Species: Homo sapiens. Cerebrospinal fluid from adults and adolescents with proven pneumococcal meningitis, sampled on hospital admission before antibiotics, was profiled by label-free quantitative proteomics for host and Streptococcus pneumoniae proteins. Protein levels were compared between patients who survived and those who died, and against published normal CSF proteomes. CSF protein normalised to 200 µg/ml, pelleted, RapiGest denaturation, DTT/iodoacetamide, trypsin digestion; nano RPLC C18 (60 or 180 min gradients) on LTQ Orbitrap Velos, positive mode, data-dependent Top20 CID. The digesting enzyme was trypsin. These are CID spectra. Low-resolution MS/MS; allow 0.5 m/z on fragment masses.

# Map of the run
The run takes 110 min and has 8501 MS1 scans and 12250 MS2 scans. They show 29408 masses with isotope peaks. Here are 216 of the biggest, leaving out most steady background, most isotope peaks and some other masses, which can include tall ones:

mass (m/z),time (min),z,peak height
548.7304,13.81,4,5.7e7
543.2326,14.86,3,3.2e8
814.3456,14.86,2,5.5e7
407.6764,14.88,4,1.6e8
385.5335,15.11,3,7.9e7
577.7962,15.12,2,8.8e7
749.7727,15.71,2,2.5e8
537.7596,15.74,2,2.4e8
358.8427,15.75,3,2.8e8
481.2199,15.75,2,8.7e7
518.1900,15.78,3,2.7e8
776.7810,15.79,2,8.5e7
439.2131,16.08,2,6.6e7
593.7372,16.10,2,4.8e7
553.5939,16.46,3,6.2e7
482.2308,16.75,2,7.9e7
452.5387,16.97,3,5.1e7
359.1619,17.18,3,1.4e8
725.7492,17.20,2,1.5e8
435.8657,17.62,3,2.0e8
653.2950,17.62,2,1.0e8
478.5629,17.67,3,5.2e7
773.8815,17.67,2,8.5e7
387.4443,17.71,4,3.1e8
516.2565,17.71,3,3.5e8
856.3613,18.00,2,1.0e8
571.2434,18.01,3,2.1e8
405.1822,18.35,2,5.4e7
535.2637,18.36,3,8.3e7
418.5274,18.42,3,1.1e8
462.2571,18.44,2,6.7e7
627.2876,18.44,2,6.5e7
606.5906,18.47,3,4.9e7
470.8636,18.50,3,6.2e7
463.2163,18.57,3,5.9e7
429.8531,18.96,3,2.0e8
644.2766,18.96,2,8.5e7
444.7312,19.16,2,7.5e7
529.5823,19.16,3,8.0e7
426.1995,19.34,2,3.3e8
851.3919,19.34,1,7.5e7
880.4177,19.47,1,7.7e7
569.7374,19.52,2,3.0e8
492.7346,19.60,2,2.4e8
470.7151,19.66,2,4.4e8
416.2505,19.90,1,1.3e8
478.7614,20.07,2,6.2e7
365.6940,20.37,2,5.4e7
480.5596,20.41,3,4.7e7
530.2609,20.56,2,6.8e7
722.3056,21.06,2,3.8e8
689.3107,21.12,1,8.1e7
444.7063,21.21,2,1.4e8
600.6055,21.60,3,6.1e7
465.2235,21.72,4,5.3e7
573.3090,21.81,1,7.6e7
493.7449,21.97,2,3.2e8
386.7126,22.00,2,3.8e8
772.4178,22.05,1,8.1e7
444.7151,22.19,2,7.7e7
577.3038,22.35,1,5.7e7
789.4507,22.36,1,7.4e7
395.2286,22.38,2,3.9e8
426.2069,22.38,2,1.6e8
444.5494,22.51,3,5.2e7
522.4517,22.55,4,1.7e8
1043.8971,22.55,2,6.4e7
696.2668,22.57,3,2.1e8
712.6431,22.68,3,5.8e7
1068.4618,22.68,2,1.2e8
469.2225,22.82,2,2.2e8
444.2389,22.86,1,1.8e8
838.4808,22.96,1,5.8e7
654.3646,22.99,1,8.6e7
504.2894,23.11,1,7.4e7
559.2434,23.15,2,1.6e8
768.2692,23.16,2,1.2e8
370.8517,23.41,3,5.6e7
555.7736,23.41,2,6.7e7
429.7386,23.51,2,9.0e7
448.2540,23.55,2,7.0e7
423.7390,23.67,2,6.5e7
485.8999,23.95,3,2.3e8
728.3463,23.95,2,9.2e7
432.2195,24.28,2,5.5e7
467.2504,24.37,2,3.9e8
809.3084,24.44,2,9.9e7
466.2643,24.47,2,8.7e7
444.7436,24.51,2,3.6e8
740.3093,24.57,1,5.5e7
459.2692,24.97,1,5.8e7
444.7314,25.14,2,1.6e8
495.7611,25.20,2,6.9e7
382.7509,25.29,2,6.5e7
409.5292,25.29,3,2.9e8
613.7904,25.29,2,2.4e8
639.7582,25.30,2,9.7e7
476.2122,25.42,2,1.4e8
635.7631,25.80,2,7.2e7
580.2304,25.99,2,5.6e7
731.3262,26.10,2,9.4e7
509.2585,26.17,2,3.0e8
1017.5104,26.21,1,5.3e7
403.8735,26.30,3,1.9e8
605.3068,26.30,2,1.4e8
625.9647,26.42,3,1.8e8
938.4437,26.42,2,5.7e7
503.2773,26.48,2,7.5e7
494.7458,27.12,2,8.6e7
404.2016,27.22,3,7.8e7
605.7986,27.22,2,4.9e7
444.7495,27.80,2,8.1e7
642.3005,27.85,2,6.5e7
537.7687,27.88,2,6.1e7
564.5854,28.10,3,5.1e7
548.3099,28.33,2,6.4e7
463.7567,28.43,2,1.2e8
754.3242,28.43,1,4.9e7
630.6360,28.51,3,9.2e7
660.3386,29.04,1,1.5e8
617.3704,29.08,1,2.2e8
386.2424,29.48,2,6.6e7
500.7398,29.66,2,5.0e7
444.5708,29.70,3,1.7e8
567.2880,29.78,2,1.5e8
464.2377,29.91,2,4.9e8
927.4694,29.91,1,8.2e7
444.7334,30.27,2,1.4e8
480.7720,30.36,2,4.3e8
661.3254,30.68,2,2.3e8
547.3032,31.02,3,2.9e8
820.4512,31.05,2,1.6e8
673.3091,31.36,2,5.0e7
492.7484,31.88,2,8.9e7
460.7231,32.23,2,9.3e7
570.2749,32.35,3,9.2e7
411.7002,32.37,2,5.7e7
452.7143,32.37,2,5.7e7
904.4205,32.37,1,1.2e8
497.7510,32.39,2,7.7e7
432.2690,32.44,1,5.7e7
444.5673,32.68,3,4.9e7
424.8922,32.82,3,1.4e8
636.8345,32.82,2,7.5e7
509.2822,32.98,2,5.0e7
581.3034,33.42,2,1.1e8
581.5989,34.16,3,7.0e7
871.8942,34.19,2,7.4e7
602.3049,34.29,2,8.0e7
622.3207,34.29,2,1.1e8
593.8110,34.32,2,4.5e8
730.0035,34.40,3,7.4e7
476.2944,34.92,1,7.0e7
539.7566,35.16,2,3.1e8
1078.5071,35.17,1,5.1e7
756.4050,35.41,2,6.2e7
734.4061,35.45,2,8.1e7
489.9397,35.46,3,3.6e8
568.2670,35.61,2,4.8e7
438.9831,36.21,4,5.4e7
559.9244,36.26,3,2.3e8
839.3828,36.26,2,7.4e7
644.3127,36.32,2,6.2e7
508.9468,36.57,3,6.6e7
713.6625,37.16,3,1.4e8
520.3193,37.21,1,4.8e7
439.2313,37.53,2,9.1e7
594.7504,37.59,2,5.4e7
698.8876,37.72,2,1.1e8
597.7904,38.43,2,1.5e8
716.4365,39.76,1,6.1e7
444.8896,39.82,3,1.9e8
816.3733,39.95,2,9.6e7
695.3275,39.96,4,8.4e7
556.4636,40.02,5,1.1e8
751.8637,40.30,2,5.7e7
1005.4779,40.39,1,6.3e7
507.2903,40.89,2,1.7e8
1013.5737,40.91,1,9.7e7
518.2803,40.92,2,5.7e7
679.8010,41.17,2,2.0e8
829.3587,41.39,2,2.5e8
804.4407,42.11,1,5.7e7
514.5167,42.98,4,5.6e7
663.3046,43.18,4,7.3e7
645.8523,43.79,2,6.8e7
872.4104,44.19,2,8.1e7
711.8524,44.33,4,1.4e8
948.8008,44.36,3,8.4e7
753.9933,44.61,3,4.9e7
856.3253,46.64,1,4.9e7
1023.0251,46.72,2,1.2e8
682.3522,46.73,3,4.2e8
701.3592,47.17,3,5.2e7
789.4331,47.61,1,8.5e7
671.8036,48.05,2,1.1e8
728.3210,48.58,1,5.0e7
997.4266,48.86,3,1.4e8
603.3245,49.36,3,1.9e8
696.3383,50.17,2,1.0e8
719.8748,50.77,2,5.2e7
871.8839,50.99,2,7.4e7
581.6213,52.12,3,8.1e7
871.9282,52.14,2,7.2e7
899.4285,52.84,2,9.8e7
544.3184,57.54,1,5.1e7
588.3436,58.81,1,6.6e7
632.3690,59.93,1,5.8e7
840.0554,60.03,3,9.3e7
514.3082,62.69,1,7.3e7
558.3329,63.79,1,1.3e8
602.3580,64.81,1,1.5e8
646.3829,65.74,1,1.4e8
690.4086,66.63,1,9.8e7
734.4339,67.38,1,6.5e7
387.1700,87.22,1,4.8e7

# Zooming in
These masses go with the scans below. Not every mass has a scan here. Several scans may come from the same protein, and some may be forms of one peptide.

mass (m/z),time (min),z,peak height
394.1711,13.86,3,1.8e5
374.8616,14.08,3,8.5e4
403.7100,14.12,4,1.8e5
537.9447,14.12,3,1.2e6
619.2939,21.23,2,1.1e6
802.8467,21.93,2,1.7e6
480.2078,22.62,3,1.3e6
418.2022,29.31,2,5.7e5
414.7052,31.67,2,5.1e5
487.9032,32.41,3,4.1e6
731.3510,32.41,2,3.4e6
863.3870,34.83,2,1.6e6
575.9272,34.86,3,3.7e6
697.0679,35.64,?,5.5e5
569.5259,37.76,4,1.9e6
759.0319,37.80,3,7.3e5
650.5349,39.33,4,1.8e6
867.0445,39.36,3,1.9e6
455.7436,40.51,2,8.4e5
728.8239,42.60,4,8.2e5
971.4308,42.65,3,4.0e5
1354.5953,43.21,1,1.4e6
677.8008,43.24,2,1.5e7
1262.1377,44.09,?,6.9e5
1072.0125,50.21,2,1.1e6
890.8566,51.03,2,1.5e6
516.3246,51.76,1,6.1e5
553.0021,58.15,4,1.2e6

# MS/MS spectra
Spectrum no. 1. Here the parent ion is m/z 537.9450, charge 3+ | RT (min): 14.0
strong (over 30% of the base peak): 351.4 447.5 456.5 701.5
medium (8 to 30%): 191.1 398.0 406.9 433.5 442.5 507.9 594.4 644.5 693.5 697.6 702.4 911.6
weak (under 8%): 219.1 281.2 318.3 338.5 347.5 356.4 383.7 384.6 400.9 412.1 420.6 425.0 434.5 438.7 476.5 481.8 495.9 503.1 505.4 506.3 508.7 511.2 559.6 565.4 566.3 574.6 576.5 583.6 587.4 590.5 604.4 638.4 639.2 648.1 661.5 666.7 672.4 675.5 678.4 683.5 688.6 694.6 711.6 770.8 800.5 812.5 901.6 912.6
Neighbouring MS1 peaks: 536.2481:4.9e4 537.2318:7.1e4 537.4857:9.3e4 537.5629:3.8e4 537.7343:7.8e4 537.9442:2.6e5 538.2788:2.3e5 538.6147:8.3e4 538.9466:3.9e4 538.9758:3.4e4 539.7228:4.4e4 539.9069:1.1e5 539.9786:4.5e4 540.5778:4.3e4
Top candidate: AFVKHQTVPQNTGGK, probability 99%
Ions assigned:
* 701.5 = y_7
* 456.5 = b_8^2
* 447.5 = b_8-H2O^2
* 351.4 = y_7^2
* 442.5 = y_9-H2O^2
* 697.6 = y_13^2
* 702.4 = y_7 M+1
* 406.9 = b_7^2
* 398.0 = b_7-H2O^2
* 911.6 = b_8
* 693.5 = b_6-H2O
* 191.1 = a_2
* 648.1 = y_12^2
* 219.1 = b_2
* 800.5 = y_8
* 565.4 = b_5-H2O
* 694.6 = b_6-H2O M+1
* 476.5 = y_5
* 912.6 = b_8 M+1
* 711.6 = b_6
* 318.3 = b_3
* 901.6 = y_9
* 604.4 = y_6
* 812.5 = b_7

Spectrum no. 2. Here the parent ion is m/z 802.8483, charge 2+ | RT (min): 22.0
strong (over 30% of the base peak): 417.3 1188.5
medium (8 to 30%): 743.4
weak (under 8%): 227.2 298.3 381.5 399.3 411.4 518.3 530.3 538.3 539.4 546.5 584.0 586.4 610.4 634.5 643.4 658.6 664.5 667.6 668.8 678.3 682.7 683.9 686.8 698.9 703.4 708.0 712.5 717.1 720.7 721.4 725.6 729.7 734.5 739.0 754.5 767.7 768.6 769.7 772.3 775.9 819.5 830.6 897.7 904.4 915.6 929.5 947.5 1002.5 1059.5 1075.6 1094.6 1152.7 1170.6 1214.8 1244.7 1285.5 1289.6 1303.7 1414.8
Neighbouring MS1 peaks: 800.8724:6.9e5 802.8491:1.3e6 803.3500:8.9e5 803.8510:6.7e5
Top candidate: ATEDEGSEQKIPEAT, probability 99%
Ions assigned:
* 1188.5 = y_11 or b_11
* 417.3 = y_4 or b_4
* 743.4 = b_14^2
* 1075.6 = b_10
* 530.3 = y_5
* 1059.5 = y_10
* 915.6 = y_8
* 658.6 = y_6
* 947.5 = b_9
* 769.7 = y_7-NH3
* 929.5 = b_9-H2O

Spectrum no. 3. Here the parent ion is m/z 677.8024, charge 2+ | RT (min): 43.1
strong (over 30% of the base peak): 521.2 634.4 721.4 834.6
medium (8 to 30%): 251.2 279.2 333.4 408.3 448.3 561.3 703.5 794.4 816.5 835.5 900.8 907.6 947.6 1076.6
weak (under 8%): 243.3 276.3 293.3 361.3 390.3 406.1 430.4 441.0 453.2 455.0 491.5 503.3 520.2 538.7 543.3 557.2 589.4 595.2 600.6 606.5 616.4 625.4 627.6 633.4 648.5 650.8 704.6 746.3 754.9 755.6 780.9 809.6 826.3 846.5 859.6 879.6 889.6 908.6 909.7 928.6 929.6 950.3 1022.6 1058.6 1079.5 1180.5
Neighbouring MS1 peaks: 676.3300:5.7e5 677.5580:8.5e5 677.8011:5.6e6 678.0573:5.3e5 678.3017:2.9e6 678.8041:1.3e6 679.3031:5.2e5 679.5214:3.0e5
Top candidate: DYELLC(cam)LDGTR, probability 99%
Ions assigned:
* 721.4 = y_6
* 834.6 = y_7
* 634.4 = b_5
* 521.2 = b_4
* 561.3 = y_5
* 947.6 = y_8
* 448.3 = y_4
* 408.3 = b_3
* 251.2 = a_2
* 907.6 = b_7
* 794.4 = b_6
* 835.5 = y_7 M+1
* 333.4 = y_3
* 1076.6 = y_9
* 279.2 = b_2
* 816.5 = y_7-H2O
* 908.6 = b_7 M+1
* 1022.6 = b_8
* 543.3 = y_5-H2O
* 929.6 = y_8-H2O
* 1180.5 = b_10
* 616.4 = b_5-H2O
* 1058.6 = y_9-H2O
* 503.3 = b_4-H2O
* 1079.5 = b_9
* 390.3 = b_3-H2O
* 889.6 = b_7-H2O
* 276.3 = y_2

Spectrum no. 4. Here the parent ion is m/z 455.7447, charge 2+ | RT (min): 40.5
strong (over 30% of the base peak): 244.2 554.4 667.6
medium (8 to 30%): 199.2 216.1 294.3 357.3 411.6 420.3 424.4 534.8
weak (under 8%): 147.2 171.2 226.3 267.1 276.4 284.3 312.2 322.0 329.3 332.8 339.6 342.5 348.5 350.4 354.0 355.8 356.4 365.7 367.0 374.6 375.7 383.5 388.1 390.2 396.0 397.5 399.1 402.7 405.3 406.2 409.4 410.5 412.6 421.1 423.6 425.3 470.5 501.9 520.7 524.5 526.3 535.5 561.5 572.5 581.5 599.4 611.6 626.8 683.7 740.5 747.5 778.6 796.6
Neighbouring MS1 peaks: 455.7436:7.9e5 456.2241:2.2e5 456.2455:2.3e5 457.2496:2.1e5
Top candidate: (cam)-GEILFFK, probability 80% or GE(cam)ILFFK, probability 5%
Localization is not certain.
Ions assigned under the best match:
* 667.6 = y_5
* 554.4 = y_4
* 244.2 = b_2
* 357.3 = b_3
* 216.1 = a_2
* 294.3 = y_2
* 424.4 = y_3-NH3
* 470.5 = b_4
* 226.3 = b_2-H2O
* 796.6 = y_6
* 147.2 = y_1

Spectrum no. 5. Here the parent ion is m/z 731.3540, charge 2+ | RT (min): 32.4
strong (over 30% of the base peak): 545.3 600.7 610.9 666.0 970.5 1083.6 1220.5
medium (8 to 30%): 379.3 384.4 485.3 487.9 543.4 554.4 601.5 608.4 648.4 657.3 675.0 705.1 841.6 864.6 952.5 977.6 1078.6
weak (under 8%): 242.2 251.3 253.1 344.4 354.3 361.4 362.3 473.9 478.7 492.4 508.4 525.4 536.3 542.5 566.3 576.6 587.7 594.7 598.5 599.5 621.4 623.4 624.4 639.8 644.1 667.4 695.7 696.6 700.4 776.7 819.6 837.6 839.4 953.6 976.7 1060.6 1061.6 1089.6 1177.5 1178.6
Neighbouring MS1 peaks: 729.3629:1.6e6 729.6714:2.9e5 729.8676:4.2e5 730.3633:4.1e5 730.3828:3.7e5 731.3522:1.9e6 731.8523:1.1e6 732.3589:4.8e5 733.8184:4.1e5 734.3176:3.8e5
Top candidate: LQHLENELTHDI, probability 99%
Ions assigned:
* 610.9 = y_10^2
* 666.0 = b_11^2 or y_11-H2O^2
* 970.5 = y_8
* 1220.5 = y_10
* 1083.6 = y_9
* 379.3 = b_3
* 952.5 = y_8-H2O
* 675.0 = y_11^2
* 841.6 = y_7
* 1078.6 = b_9
* 384.4 = y_3
* 977.6 = b_8
* 485.3 = y_4
* 864.6 = b_7
* 608.4 = b_10^2
* 1060.6 = b_9-H2O
* 492.4 = b_4
* 621.4 = b_5
* 542.5 = y_9^2
* 598.5 = y_5
* 361.4 = b_3-H2O
* 242.2 = b_2

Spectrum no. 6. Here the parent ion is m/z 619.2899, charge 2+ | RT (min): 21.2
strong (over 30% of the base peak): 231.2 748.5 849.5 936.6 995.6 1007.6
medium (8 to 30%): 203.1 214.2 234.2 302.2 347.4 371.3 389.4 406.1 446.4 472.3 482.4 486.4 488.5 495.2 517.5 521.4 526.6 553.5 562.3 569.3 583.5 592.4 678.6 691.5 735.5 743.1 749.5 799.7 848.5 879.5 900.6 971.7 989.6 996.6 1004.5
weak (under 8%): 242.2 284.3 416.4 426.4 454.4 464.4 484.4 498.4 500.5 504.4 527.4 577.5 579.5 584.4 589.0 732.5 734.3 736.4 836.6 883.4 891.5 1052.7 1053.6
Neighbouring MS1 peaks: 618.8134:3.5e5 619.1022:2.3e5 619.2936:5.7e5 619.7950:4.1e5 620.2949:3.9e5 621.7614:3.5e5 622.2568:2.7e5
Top candidate: TEASTGNMVISK, probability 99%
Ions assigned:
* 1007.6 = y_10
* 936.6 = y_9
* 748.5 = y_7
* 849.5 = y_8
* 231.2 = b_2
* 749.5 = y_7 M+1
* 302.2 = b_3
* 203.1 = a_2
* 389.4 = b_4
* 234.2 = y_2
* 347.4 = y_3
* 691.5 = y_6
* 446.4 = y_4
* 989.6 = y_10-H2O
* 371.3 = b_4-H2O
* 1004.5 = b_10
* 472.3 = b_5-H2O
* 416.4 = y_8-H2O^2
* 504.4 = y_10^2
* 891.5 = b_9
* 577.5 = y_5
* 284.3 = b_3-H2O

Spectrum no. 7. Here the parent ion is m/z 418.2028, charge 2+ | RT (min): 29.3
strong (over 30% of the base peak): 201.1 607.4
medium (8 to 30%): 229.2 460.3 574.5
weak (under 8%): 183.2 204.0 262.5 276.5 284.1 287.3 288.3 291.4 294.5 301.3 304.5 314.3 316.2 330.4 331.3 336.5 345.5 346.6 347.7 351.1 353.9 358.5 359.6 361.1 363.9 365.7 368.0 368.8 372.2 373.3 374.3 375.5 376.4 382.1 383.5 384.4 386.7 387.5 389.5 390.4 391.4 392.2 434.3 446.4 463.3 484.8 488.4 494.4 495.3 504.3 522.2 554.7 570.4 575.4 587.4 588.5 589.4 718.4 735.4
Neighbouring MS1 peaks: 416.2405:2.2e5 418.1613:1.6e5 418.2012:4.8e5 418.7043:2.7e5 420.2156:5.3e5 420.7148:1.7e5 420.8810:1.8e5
Top candidate: DLFSPEK, probability 95%
Ions assigned:
* 607.4 = y_5
* 201.1 = a_2
* 460.3 = y_4
* 229.2 = b_2
* 373.3 = y_3
* 589.4 = y_5-H2O
* 463.3 = b_4

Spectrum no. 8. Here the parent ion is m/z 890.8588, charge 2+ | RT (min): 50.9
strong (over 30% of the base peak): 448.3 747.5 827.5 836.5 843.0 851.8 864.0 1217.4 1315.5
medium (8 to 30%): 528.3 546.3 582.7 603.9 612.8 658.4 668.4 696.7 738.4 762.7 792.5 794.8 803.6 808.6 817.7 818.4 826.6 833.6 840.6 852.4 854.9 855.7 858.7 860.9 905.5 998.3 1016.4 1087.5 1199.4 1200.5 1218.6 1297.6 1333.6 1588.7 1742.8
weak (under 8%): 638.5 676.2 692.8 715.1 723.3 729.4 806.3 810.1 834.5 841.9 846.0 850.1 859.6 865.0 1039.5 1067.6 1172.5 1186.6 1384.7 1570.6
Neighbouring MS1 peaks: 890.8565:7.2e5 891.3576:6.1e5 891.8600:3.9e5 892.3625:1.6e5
Top candidate: not identified

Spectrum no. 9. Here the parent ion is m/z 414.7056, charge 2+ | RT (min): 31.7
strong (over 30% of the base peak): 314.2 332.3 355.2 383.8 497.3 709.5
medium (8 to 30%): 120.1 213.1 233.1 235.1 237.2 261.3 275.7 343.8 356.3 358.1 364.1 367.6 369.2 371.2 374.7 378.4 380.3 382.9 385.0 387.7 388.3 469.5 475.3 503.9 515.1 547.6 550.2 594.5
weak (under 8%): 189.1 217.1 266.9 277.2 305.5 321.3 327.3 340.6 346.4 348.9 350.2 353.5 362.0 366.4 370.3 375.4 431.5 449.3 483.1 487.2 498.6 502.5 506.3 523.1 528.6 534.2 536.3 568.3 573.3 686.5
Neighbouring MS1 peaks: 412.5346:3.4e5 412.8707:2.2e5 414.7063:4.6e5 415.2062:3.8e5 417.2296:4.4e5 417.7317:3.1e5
Top candidate: FLHVPDT, probability 95%
Ions assigned:
* 355.2 = b_6^2
* 709.5 = b_6
* 497.3 = b_4
* 314.2 = y_3-H2O
* 332.3 = y_3
* 233.1 = a_2
* 594.5 = b_5
* 380.3 = b_3-H2O
* 261.3 = b_2
* 235.1 = y_2
* 217.1 = y_2-H2O
* 568.3 = y_5

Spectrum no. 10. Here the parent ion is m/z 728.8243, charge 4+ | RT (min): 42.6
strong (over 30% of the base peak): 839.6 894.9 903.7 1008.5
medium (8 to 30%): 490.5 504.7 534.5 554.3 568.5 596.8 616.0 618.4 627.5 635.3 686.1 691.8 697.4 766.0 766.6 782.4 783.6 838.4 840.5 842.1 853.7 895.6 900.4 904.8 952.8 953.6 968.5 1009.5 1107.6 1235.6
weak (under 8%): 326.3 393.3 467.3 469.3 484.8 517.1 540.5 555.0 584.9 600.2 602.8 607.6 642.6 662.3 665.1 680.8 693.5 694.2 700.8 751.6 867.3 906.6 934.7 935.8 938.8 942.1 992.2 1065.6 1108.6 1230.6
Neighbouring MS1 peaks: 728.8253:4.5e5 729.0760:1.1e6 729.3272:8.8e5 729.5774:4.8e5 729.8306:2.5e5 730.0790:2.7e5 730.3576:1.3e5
Top candidate: VDVSHEDPEVQFNWYVDGVEVHNAK, probability 99%
Ions assigned:
* 839.6 = y_14^2
* 903.7 = y_15^2
* 1008.5 = b_9
* 766.0 = y_13^2
* 968.5 = y_9
* 1009.5 = b_9 M+1
* 616.0 = y_11^2
* 782.4 = b_7
* 504.7 = b_9^2
* 691.8 = b_12^2
* 697.4 = y_6
* 568.5 = y_5
* 900.4 = y_23^3
* 838.4 = y_21^3
* 618.4 = b_11^2
* 534.5 = y_10^2
* 1235.6 = b_11
* 1107.6 = b_10
* 554.3 = b_10^2 or y_14-H2O^3
* 842.1 = b_14^2
* 783.6 = b_7 M+1
* 1230.6 = y_11
* 484.8 = y_9^2
* 469.3 = y_4

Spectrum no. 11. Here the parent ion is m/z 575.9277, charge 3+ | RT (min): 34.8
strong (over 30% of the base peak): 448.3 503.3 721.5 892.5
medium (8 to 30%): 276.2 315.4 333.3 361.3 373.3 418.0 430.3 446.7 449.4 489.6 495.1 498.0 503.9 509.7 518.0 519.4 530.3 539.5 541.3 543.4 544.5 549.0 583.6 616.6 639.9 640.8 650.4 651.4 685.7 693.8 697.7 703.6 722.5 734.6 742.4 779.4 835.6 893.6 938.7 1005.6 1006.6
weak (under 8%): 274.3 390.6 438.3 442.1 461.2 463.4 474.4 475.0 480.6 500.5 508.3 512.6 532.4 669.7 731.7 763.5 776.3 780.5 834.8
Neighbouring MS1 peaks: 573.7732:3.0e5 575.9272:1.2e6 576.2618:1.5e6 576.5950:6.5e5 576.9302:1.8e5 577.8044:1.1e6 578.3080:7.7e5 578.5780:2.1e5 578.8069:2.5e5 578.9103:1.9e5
Compared with scan 3, this peptide measures about 371.17 Da heavier. Recurring here: that scan's y_2, y_3, y_4 and y_6. Moved by the same mass: that scan's b_2 to 650.4 (b_5 here), b_3 to 779.4 (b_6 here), b_4 to 892.5 (b_7 here), b_5 to 1005.6 (b_8 here).
Top candidate: NEKDYELLC(cam)LDGTR, probability 99%
Ions assigned:
* 721.5 = y_6
* 892.5 = b_7
* 448.3 = y_4
* 503.3 = b_8^2
* 333.3 = y_3
* 639.9 = b_10^2
* 722.5 = y_6 M+1
* 418.0 = y_7^2
* 697.7 = b_11^2
* 361.3 = y_6^2
* 779.4 = b_6
* 1005.6 = b_8
* 430.3 = y_4-H2O
* 893.6 = b_7 M+1
* 583.6 = b_9^2
* 446.7 = b_7^2
* 1006.6 = b_8 M+1
* 543.4 = y_5-H2O
* 650.4 = b_5
* 276.2 = y_2
* 474.4 = y_8^2
* 780.5 = b_6 M+1
* 776.3 = b_13^2

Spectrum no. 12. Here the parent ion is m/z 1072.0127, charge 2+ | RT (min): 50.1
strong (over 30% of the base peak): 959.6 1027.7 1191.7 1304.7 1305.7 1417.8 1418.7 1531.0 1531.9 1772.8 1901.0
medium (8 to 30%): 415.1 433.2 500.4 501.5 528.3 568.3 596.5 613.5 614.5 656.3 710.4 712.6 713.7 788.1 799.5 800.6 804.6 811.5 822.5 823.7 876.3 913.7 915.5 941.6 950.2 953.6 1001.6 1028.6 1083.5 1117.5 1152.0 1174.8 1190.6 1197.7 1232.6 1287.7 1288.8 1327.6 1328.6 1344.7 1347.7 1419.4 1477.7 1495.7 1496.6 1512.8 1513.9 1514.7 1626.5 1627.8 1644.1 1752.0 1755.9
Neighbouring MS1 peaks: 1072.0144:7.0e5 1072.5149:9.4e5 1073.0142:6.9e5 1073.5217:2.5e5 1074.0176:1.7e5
Top candidate: YNDGYLLNYDLSVLQKPQ, probability 99%
Ions assigned:
* 1027.7 = y_9
* 1531.0 = y_13
* 1417.8 = y_12
* 1304.7 = y_11
* 1531.9 = y_13 M+1
* 1190.6 = y_10
* 613.5 = y_5
* 1028.6 = y_9 M+1
* 799.5 = y_7
* 1513.9 = b_13-NH3 or y_13-NH3
* 822.5 = b_7-NH3
* 1512.8 = b_13-H2O or y_13-H2O
* 876.3 = y_15^2
* 1344.7 = b_11
* 953.6 = b_8
* 712.6 = y_6
* 500.4 = y_4
* 800.6 = y_7 M+1
* 1287.7 = y_11-NH3
* 1327.6 = b_11-NH3
* 1288.8 = y_11-NH3 M+1
* 811.5 = a_7
* 433.2 = b_4-NH3
* 1328.6 = b_11-NH3 M+1
* 1644.1 = b_14
* 823.7 = b_7-NH3 M+1

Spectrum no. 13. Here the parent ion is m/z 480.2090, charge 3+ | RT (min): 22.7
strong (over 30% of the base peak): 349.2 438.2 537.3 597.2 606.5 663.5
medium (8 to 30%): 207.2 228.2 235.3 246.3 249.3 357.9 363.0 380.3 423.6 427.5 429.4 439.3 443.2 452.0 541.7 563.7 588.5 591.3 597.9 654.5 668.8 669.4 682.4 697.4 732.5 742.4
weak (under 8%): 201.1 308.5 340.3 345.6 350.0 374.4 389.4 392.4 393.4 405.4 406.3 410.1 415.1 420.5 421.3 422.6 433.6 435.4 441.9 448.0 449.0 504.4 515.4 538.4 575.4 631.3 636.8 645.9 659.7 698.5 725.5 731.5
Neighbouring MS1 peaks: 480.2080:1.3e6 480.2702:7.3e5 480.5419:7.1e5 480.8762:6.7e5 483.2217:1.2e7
Top candidate: LNEHTFC(cam)VGM(ox)SK, probability 99%
Ions assigned:
* 663.5 = y_11^2
* 438.2 = y_4
* 606.5 = y_10^2
* 537.3 = y_5
* 349.2 = y_6^2
* 697.4 = y_6
* 452.0 = b_7^2
* 228.2 = b_2
* 742.4 = b_6
* 439.3 = y_4 M+1
* 541.7 = y_9^2
* 698.5 = y_6 M+1
* 538.4 = y_5 M+1

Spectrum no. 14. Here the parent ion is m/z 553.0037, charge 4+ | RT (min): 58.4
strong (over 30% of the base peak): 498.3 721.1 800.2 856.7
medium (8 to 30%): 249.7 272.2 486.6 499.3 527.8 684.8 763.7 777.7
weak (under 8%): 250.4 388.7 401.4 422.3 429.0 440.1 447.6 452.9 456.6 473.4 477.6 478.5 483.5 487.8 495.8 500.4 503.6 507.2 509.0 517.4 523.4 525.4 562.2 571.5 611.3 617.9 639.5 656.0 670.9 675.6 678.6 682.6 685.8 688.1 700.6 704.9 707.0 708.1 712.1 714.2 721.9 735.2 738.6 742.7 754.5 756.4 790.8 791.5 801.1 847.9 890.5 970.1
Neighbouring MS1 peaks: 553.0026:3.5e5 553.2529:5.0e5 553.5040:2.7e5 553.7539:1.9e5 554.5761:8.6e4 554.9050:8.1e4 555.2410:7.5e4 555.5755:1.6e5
Top candidate: SAGWNIPIGLLYC(cam)DLPEPR and a potassium ion in place of a proton (+37.956 Da), position not fixed by the fragments, probability 40%
Ions assigned:
* 498.3 = y_4
* 800.2 = b_14^2
* 856.7 = b_15^2
* 249.7 = y_4^2
* 499.3 = y_4 M+1
* 272.2 = y_2

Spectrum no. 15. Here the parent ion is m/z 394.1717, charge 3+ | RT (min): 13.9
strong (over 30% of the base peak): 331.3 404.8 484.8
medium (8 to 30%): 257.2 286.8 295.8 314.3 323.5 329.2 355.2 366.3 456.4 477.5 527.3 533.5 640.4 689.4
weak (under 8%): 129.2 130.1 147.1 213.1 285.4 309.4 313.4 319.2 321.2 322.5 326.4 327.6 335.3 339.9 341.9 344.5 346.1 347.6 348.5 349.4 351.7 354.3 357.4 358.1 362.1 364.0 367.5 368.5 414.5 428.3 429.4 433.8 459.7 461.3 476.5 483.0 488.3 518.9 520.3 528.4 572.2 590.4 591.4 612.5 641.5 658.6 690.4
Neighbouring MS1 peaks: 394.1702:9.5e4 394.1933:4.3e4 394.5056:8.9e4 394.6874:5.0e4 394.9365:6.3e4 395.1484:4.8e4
Top candidate: RESM(ox)ANDVDK, probability 60%
Ions assigned:
* 331.3 = y_6^2
* 404.8 = y_7^2
* 355.2 = b_3-H2O
* 286.8 = y_5-H2O^2
* 295.8 = y_5^2
* 520.3 = b_4
* 147.1 = y_1
* 590.4 = y_5

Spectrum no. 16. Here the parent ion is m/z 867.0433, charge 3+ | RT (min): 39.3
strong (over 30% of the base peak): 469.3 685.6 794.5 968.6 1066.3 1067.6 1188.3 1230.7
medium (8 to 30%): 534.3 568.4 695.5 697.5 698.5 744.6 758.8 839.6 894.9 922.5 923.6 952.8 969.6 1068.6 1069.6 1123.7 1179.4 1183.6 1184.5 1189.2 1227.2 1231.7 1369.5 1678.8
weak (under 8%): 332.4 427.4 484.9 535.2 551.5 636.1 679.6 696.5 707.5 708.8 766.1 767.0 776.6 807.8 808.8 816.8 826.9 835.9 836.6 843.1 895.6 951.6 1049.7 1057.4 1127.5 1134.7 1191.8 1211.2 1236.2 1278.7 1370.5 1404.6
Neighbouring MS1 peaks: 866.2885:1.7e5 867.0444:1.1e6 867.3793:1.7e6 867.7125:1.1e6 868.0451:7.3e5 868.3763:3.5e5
Compared with scan 10, the neutral mass is about 313.16 Da lighter. The peaks in common include scan 10's y_5, y_6, y_9, y_9^2, y_10^2, y_11, y_13^2 and y_14^2. Shifted by that mass, divided by the ion's charge: scan 10's b_9 to 695.5 (b_6 here), b_10 to 794.5 (b_7 here), b_11 to 922.5 (b_8 here), b_14^2 to 685.6 (b_11^2 here).
Top candidate: SHEDPEVQFNWYVDGVEVHNAK, probability 99%
Ions assigned:
* 1066.3 = y_18^2 or b_18^2
* 968.6 = y_9
* 794.5 = b_7
* 1188.3 = y_20^2
* 685.6 = b_11^2
* 1230.7 = y_11
* 469.3 = y_4
* 922.5 = b_8
* 697.5 = y_6
* 1183.6 = b_10
* 1227.2 = b_21^2
* 1123.7 = y_19^2
* 568.4 = y_5
* 969.6 = y_9 M+1
* 698.5 = y_6 M+1
* 1184.5 = b_10 M+1
* 695.5 = b_6
* 1231.7 = y_11 M+1
* 534.3 = y_10^2
* 923.6 = b_8 M+1
* 839.6 = y_14^2
* 952.8 = y_16^2
* 767.0 = b_12^2
* 766.1 = y_13^2
* 1191.8 = b_20^2
* 1134.7 = b_19^2
* 836.6 = y_8-NH3
* 427.4 = y_8^2
* 484.9 = y_9^2
* 1049.7 = y_10-H2O
* 708.8 = y_12^2
* 951.6 = y_9-NH3
* 332.4 = y_3
* 696.5 = b_6 M+1

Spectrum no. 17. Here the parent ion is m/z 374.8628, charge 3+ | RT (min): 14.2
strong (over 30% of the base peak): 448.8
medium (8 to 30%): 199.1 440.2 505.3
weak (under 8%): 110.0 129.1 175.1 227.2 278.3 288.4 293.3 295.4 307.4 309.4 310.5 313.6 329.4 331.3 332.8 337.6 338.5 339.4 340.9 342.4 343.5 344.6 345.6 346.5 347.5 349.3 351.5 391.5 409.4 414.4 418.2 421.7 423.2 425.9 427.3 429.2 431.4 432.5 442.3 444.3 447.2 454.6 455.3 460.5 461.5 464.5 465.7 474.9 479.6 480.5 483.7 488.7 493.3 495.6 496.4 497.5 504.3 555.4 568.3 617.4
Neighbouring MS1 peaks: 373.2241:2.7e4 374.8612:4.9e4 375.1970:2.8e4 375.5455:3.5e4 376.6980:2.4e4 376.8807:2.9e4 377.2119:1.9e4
Top candidate: IIHFGTREK with a sodium ion in place of a proton (+21.982 Da) (unlocalised), probability 90%
Ions assigned:
* 448.8 = y_7^2
* 505.3 = y_8^2
* 199.1 = a_2
* 440.2 = y_7-NH3^2 or y_7-H2O^2
* 227.2 = b_2
* 488.7 = b_8^2

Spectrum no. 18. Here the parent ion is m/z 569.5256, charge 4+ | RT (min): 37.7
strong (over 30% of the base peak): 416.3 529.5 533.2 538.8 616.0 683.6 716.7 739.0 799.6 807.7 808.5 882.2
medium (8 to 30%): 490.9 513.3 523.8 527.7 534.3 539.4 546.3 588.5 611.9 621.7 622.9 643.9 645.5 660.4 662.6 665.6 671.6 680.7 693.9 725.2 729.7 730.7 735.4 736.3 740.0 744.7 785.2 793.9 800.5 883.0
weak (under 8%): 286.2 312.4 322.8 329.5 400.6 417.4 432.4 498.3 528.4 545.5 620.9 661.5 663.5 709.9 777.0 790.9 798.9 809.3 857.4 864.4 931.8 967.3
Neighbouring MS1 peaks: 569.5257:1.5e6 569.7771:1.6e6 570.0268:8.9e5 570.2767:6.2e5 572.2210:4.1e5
Top candidate: KVDAVFQQEHFFHVFSGPR, probability 99%
Ions assigned:
* 716.7 = y_18^3
* 683.6 = y_17^3
* 807.7 = b_13^2
* 416.3 = y_4
* 882.2 = y_14^2
* 739.0 = b_12^2
* 616.0 = y_10^2
* 799.6 = y_7
* 662.6 = y_6
* 588.5 = y_14^3
* 621.7 = y_15^3
* 660.4 = b_6
* 800.5 = y_7 M+1
* 680.7 = y_11^2
* 671.6 = y_11-H2O^2
* 513.3 = b_5
* 744.7 = y_12^2
* 546.3 = y_5-NH3
* 665.6 = b_11^2
* 931.8 = y_15^2
* 329.5 = y_3
* 663.5 = y_6 M+1
* 545.5 = y_5-H2O
* 417.4 = y_4 M+1
* 967.3 = y_16^2
* 661.5 = b_6 M+1

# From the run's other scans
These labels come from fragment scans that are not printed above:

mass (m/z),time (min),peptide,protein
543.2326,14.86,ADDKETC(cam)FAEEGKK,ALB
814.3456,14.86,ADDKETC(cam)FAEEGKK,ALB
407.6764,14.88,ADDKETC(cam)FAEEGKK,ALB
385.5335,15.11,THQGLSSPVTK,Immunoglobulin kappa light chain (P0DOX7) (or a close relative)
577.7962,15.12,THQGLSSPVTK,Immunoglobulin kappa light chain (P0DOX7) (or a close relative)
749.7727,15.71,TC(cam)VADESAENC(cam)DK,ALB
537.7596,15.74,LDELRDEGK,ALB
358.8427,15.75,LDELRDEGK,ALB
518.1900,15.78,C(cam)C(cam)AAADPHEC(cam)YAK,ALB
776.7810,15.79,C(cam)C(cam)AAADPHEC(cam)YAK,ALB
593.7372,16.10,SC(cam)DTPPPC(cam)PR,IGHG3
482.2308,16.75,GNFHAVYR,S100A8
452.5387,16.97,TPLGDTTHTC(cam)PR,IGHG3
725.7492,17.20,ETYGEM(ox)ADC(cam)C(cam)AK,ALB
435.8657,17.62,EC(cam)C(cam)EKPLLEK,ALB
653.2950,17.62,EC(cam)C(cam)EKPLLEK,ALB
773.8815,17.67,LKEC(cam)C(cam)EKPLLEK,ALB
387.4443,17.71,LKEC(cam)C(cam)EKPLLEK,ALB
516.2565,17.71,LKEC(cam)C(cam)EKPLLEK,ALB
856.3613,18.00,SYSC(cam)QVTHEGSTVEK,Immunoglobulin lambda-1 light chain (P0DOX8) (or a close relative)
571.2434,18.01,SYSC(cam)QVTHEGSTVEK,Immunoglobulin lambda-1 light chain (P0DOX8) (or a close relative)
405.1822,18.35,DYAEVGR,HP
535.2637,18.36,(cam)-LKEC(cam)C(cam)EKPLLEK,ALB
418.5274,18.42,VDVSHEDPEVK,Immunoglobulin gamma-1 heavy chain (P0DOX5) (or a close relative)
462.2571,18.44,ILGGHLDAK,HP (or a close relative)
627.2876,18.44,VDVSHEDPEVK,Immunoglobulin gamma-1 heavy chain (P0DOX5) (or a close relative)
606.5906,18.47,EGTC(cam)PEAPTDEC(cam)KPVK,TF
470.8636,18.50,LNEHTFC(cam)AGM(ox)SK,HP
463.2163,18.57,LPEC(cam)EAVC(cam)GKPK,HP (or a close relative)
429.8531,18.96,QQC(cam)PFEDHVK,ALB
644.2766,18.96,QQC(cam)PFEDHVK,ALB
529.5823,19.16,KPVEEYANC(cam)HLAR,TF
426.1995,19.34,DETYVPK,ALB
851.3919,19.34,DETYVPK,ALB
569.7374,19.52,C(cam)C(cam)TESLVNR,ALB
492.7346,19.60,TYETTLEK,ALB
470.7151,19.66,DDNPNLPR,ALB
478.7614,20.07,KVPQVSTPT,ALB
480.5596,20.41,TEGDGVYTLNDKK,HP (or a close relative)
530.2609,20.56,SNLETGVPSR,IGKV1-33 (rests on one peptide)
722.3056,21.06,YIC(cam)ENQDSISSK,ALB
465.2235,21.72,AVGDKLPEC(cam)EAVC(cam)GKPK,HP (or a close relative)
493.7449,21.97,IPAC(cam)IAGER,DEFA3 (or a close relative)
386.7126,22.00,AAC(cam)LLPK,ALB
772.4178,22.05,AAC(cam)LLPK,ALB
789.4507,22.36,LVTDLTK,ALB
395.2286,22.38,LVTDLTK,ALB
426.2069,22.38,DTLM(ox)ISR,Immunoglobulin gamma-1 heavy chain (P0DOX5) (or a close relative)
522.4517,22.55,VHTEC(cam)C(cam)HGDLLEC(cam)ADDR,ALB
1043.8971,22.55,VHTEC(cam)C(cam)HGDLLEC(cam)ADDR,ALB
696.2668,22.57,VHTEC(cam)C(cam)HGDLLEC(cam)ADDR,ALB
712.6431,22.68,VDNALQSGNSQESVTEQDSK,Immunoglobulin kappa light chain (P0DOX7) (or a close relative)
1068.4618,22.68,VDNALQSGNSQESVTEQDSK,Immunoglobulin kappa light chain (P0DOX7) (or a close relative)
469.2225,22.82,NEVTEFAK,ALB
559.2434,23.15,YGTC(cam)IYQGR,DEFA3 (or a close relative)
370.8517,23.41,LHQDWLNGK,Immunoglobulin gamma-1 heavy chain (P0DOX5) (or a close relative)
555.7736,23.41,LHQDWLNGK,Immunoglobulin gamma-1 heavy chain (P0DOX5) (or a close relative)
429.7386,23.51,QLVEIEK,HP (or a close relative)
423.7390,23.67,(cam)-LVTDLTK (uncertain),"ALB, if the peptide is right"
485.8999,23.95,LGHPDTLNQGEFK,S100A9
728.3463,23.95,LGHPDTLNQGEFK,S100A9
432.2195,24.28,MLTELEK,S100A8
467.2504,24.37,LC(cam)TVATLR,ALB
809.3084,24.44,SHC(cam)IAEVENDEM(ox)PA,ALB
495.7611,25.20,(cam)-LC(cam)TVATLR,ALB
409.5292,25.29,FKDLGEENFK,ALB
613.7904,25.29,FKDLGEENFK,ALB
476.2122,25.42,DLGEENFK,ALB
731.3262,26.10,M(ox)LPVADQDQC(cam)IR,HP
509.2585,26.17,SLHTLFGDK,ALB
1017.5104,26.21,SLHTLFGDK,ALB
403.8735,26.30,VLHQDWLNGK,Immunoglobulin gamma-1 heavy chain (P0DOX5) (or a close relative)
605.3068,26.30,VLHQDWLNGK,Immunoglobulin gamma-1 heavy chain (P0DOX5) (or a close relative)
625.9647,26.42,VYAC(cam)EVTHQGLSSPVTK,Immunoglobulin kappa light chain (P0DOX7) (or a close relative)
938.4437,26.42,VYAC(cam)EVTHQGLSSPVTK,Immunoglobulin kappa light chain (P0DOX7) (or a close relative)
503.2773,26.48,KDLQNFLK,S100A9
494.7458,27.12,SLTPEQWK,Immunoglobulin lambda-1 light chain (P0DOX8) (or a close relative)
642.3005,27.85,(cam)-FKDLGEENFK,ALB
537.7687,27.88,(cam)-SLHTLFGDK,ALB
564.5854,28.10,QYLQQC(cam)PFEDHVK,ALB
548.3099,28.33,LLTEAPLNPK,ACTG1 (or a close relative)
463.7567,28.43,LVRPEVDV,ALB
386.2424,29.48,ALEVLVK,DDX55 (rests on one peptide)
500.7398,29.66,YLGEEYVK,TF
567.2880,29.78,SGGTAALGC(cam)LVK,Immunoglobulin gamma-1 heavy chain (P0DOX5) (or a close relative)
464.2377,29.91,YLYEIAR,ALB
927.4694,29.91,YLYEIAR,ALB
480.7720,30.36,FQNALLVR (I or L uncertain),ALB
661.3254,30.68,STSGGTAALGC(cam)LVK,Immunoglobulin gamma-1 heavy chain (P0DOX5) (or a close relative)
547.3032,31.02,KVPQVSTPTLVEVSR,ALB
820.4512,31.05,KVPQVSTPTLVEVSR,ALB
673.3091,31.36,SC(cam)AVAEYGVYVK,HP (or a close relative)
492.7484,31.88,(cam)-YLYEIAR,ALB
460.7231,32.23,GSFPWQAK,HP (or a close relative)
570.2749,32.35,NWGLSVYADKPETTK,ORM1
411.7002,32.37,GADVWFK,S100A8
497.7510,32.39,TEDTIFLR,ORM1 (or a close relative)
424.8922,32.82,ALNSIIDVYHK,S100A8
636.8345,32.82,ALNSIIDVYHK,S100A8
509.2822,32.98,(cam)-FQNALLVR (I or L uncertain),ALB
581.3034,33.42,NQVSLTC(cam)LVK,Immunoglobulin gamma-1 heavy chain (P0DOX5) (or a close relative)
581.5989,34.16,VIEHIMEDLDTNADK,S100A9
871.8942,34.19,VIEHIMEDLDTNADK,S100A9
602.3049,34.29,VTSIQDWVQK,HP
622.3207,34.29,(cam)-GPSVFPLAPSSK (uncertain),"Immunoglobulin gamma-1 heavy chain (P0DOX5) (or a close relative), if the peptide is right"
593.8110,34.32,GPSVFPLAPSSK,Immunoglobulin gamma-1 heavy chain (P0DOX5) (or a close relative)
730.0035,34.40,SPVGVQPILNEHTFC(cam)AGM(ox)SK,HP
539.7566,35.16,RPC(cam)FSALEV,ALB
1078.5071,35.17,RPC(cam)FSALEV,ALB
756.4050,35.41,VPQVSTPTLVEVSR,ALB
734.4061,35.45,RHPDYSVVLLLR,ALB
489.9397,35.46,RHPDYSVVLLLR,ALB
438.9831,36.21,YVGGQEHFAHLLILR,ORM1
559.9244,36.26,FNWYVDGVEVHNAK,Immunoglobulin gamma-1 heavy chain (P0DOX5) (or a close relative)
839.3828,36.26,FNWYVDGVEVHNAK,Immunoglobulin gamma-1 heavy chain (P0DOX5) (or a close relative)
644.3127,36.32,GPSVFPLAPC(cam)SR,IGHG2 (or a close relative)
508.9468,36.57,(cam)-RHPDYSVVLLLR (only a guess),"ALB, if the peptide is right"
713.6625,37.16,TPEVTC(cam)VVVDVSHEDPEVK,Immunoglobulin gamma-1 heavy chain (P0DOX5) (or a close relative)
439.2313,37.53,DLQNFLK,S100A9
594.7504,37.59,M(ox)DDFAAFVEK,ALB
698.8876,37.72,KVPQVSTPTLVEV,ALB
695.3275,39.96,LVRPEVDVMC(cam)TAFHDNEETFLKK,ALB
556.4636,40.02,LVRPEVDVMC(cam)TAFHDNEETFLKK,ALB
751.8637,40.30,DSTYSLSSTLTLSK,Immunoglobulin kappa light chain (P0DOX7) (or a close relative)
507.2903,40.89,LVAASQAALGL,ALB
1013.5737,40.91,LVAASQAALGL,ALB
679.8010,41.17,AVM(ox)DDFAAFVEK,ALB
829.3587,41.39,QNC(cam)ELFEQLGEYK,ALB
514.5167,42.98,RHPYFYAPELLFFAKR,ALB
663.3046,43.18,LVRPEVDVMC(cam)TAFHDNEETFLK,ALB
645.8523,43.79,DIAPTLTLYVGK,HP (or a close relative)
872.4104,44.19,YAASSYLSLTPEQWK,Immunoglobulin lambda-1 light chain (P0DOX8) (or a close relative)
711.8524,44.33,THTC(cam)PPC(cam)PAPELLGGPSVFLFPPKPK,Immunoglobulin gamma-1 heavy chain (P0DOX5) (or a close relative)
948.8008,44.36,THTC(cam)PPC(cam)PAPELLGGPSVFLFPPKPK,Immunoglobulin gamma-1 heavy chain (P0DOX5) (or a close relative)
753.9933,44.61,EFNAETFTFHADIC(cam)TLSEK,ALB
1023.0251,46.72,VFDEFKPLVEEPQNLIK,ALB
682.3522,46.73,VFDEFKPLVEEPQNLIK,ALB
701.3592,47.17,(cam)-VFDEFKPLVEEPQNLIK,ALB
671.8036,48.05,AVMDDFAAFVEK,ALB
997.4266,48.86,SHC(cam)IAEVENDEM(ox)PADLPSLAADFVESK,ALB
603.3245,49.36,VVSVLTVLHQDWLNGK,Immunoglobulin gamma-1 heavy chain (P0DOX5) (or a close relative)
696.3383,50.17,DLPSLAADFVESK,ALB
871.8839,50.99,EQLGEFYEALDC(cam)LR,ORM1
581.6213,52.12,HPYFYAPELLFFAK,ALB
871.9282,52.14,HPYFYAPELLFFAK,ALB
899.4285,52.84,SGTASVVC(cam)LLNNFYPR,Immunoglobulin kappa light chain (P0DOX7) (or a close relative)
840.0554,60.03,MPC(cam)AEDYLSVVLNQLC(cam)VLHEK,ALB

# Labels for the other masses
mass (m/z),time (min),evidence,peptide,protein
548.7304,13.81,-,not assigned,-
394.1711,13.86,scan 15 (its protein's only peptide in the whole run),RESM(ox)ANDVDK (uncertain),"NPHP3, if the peptide is right (rests on one peptide)"
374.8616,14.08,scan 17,"IIHFGTREK and a sodium ion in place of a proton (+21.982 Da), position not fixed by the fragments",C5
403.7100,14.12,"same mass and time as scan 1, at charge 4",AFVKHQTVPQNTGGK,TF
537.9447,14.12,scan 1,AFVKHQTVPQNTGGK,TF
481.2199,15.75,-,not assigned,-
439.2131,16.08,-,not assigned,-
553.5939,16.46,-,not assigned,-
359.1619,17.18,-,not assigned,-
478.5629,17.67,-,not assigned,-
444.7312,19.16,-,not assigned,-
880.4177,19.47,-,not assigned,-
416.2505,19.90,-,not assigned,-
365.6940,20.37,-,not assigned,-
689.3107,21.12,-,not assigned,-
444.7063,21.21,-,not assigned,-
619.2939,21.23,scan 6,TEASTGNMVISK,OLFM4
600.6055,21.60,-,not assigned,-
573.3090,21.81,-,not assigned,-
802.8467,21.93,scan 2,ATEDEGSEQKIPEAT,SERPINC1
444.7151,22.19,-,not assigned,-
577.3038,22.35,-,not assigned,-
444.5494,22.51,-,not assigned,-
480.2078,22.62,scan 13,LNEHTFC(cam)VGM(ox)SK,HPR
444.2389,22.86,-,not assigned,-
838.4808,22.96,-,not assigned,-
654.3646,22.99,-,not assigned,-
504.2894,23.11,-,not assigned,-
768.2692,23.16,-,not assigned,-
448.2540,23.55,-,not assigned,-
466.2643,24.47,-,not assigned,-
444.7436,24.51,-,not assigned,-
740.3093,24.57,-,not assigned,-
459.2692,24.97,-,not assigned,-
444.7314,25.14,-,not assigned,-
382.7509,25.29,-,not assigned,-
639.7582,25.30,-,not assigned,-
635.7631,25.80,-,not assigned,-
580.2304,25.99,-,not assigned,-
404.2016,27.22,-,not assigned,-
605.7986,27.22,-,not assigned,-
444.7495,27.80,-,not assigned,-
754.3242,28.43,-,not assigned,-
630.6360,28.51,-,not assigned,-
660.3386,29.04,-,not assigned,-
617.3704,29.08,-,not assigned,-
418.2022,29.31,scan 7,DLFSPEK,SERPINC1
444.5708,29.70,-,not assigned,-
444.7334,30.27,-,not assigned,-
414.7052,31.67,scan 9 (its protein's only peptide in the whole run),FLHVPDT,ITIH2 (rests on one peptide)
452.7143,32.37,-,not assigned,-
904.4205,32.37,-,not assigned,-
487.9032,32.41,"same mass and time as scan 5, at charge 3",LQHLENELTHDI,SERPINA1
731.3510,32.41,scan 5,LQHLENELTHDI,SERPINA1
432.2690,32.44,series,"probably an ethoxylated polymer, in a series with steps of C2H4O",-
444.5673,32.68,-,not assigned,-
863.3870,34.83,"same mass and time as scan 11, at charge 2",NEKDYELLC(cam)LDGTR,TF
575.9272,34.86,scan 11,NEKDYELLC(cam)LDGTR,TF
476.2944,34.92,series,"probably an ethoxylated polymer, in a series with steps of C2H4O",-
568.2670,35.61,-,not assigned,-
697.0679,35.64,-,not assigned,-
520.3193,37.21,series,"probably an ethoxylated polymer, in a series with steps of C2H4O",-
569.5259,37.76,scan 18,KVDAVFQQEHFFHVFSGPR,MMP8
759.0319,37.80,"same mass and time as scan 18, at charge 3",KVDAVFQQEHFFHVFSGPR,MMP8
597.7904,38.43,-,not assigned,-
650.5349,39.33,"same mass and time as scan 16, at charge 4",SHEDPEVQFNWYVDGVEVHNAK,IGHG2
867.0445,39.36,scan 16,SHEDPEVQFNWYVDGVEVHNAK,IGHG2
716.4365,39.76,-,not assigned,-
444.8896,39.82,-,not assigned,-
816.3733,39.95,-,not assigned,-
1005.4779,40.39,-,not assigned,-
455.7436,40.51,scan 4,(cam)-GEILFFK (site uncertain),MMP8
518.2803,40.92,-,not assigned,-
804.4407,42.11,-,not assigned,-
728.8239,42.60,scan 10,VDVSHEDPEVQFNWYVDGVEVHNAK,IGHG2
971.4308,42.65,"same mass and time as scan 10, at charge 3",VDVSHEDPEVQFNWYVDGVEVHNAK,IGHG2
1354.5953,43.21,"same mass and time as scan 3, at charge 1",DYELLC(cam)LDGTR,TF
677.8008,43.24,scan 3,DYELLC(cam)LDGTR,TF
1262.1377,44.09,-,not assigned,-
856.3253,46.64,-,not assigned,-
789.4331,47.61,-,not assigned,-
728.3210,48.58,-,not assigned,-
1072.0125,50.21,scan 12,YNDGYLLNYDLSVLQKPQ,OLFM4
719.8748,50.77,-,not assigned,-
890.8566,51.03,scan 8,not assigned,-
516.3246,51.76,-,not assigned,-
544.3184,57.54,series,"probably an ethoxylated polymer, in a series with steps of C2H4O",-
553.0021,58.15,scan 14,SAGWNIPIGLLYC(cam)DLPEPR + a potassium ion in place of a proton (+37.956 Da) (site open) (only a guess),"TF, if the peptide is right"
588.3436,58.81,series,"probably an ethoxylated polymer, in a series with steps of C2H4O",-
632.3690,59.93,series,"probably an ethoxylated polymer, in a series with steps of C2H4O",-
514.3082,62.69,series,"probably an ethoxylated polymer, in a series with steps of C2H4O",-
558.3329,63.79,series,"probably an ethoxylated polymer, in a series with steps of C2H4O",-
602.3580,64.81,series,"probably an ethoxylated polymer, in a series with steps of C2H4O",-
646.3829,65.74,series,"probably an ethoxylated polymer, in a series with steps of C2H4O",-
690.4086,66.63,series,"probably an ethoxylated polymer, in a series with steps of C2H4O",-
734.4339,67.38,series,"probably an ethoxylated polymer, in a series with steps of C2H4O",-
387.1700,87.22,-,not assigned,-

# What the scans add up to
- Scans 1, 3 and 11: 3 peptides of Serotransferrin (TF, P02787). These scans cover residues 550-564 and 574-587 of its 698 residues. Scan 14 may belong here too.
- Scans 2 and 7: 2 peptides of Antithrombin-III (SERPINC1, P01008). These scans cover residues 62-76 and 374-380 of its 464 residues.
- Scans 4 and 18: 2 peptides of Neutrophil collagenase (MMP8, P22894). These scans cover residues 293-299 and 423-441 of its 467 residues.
- Scans 6 and 12: 2 peptides of Olfactomedin-4 (OLFM4, Q6UX06). These scans cover residues 398-409 and 493-510 of its 510 residues.
- Scans 10 and 16: 2 peptides of Immunoglobulin heavy constant gamma 2 (IGHG2, P01859). These scans cover residues 143-167 of its 395 residues.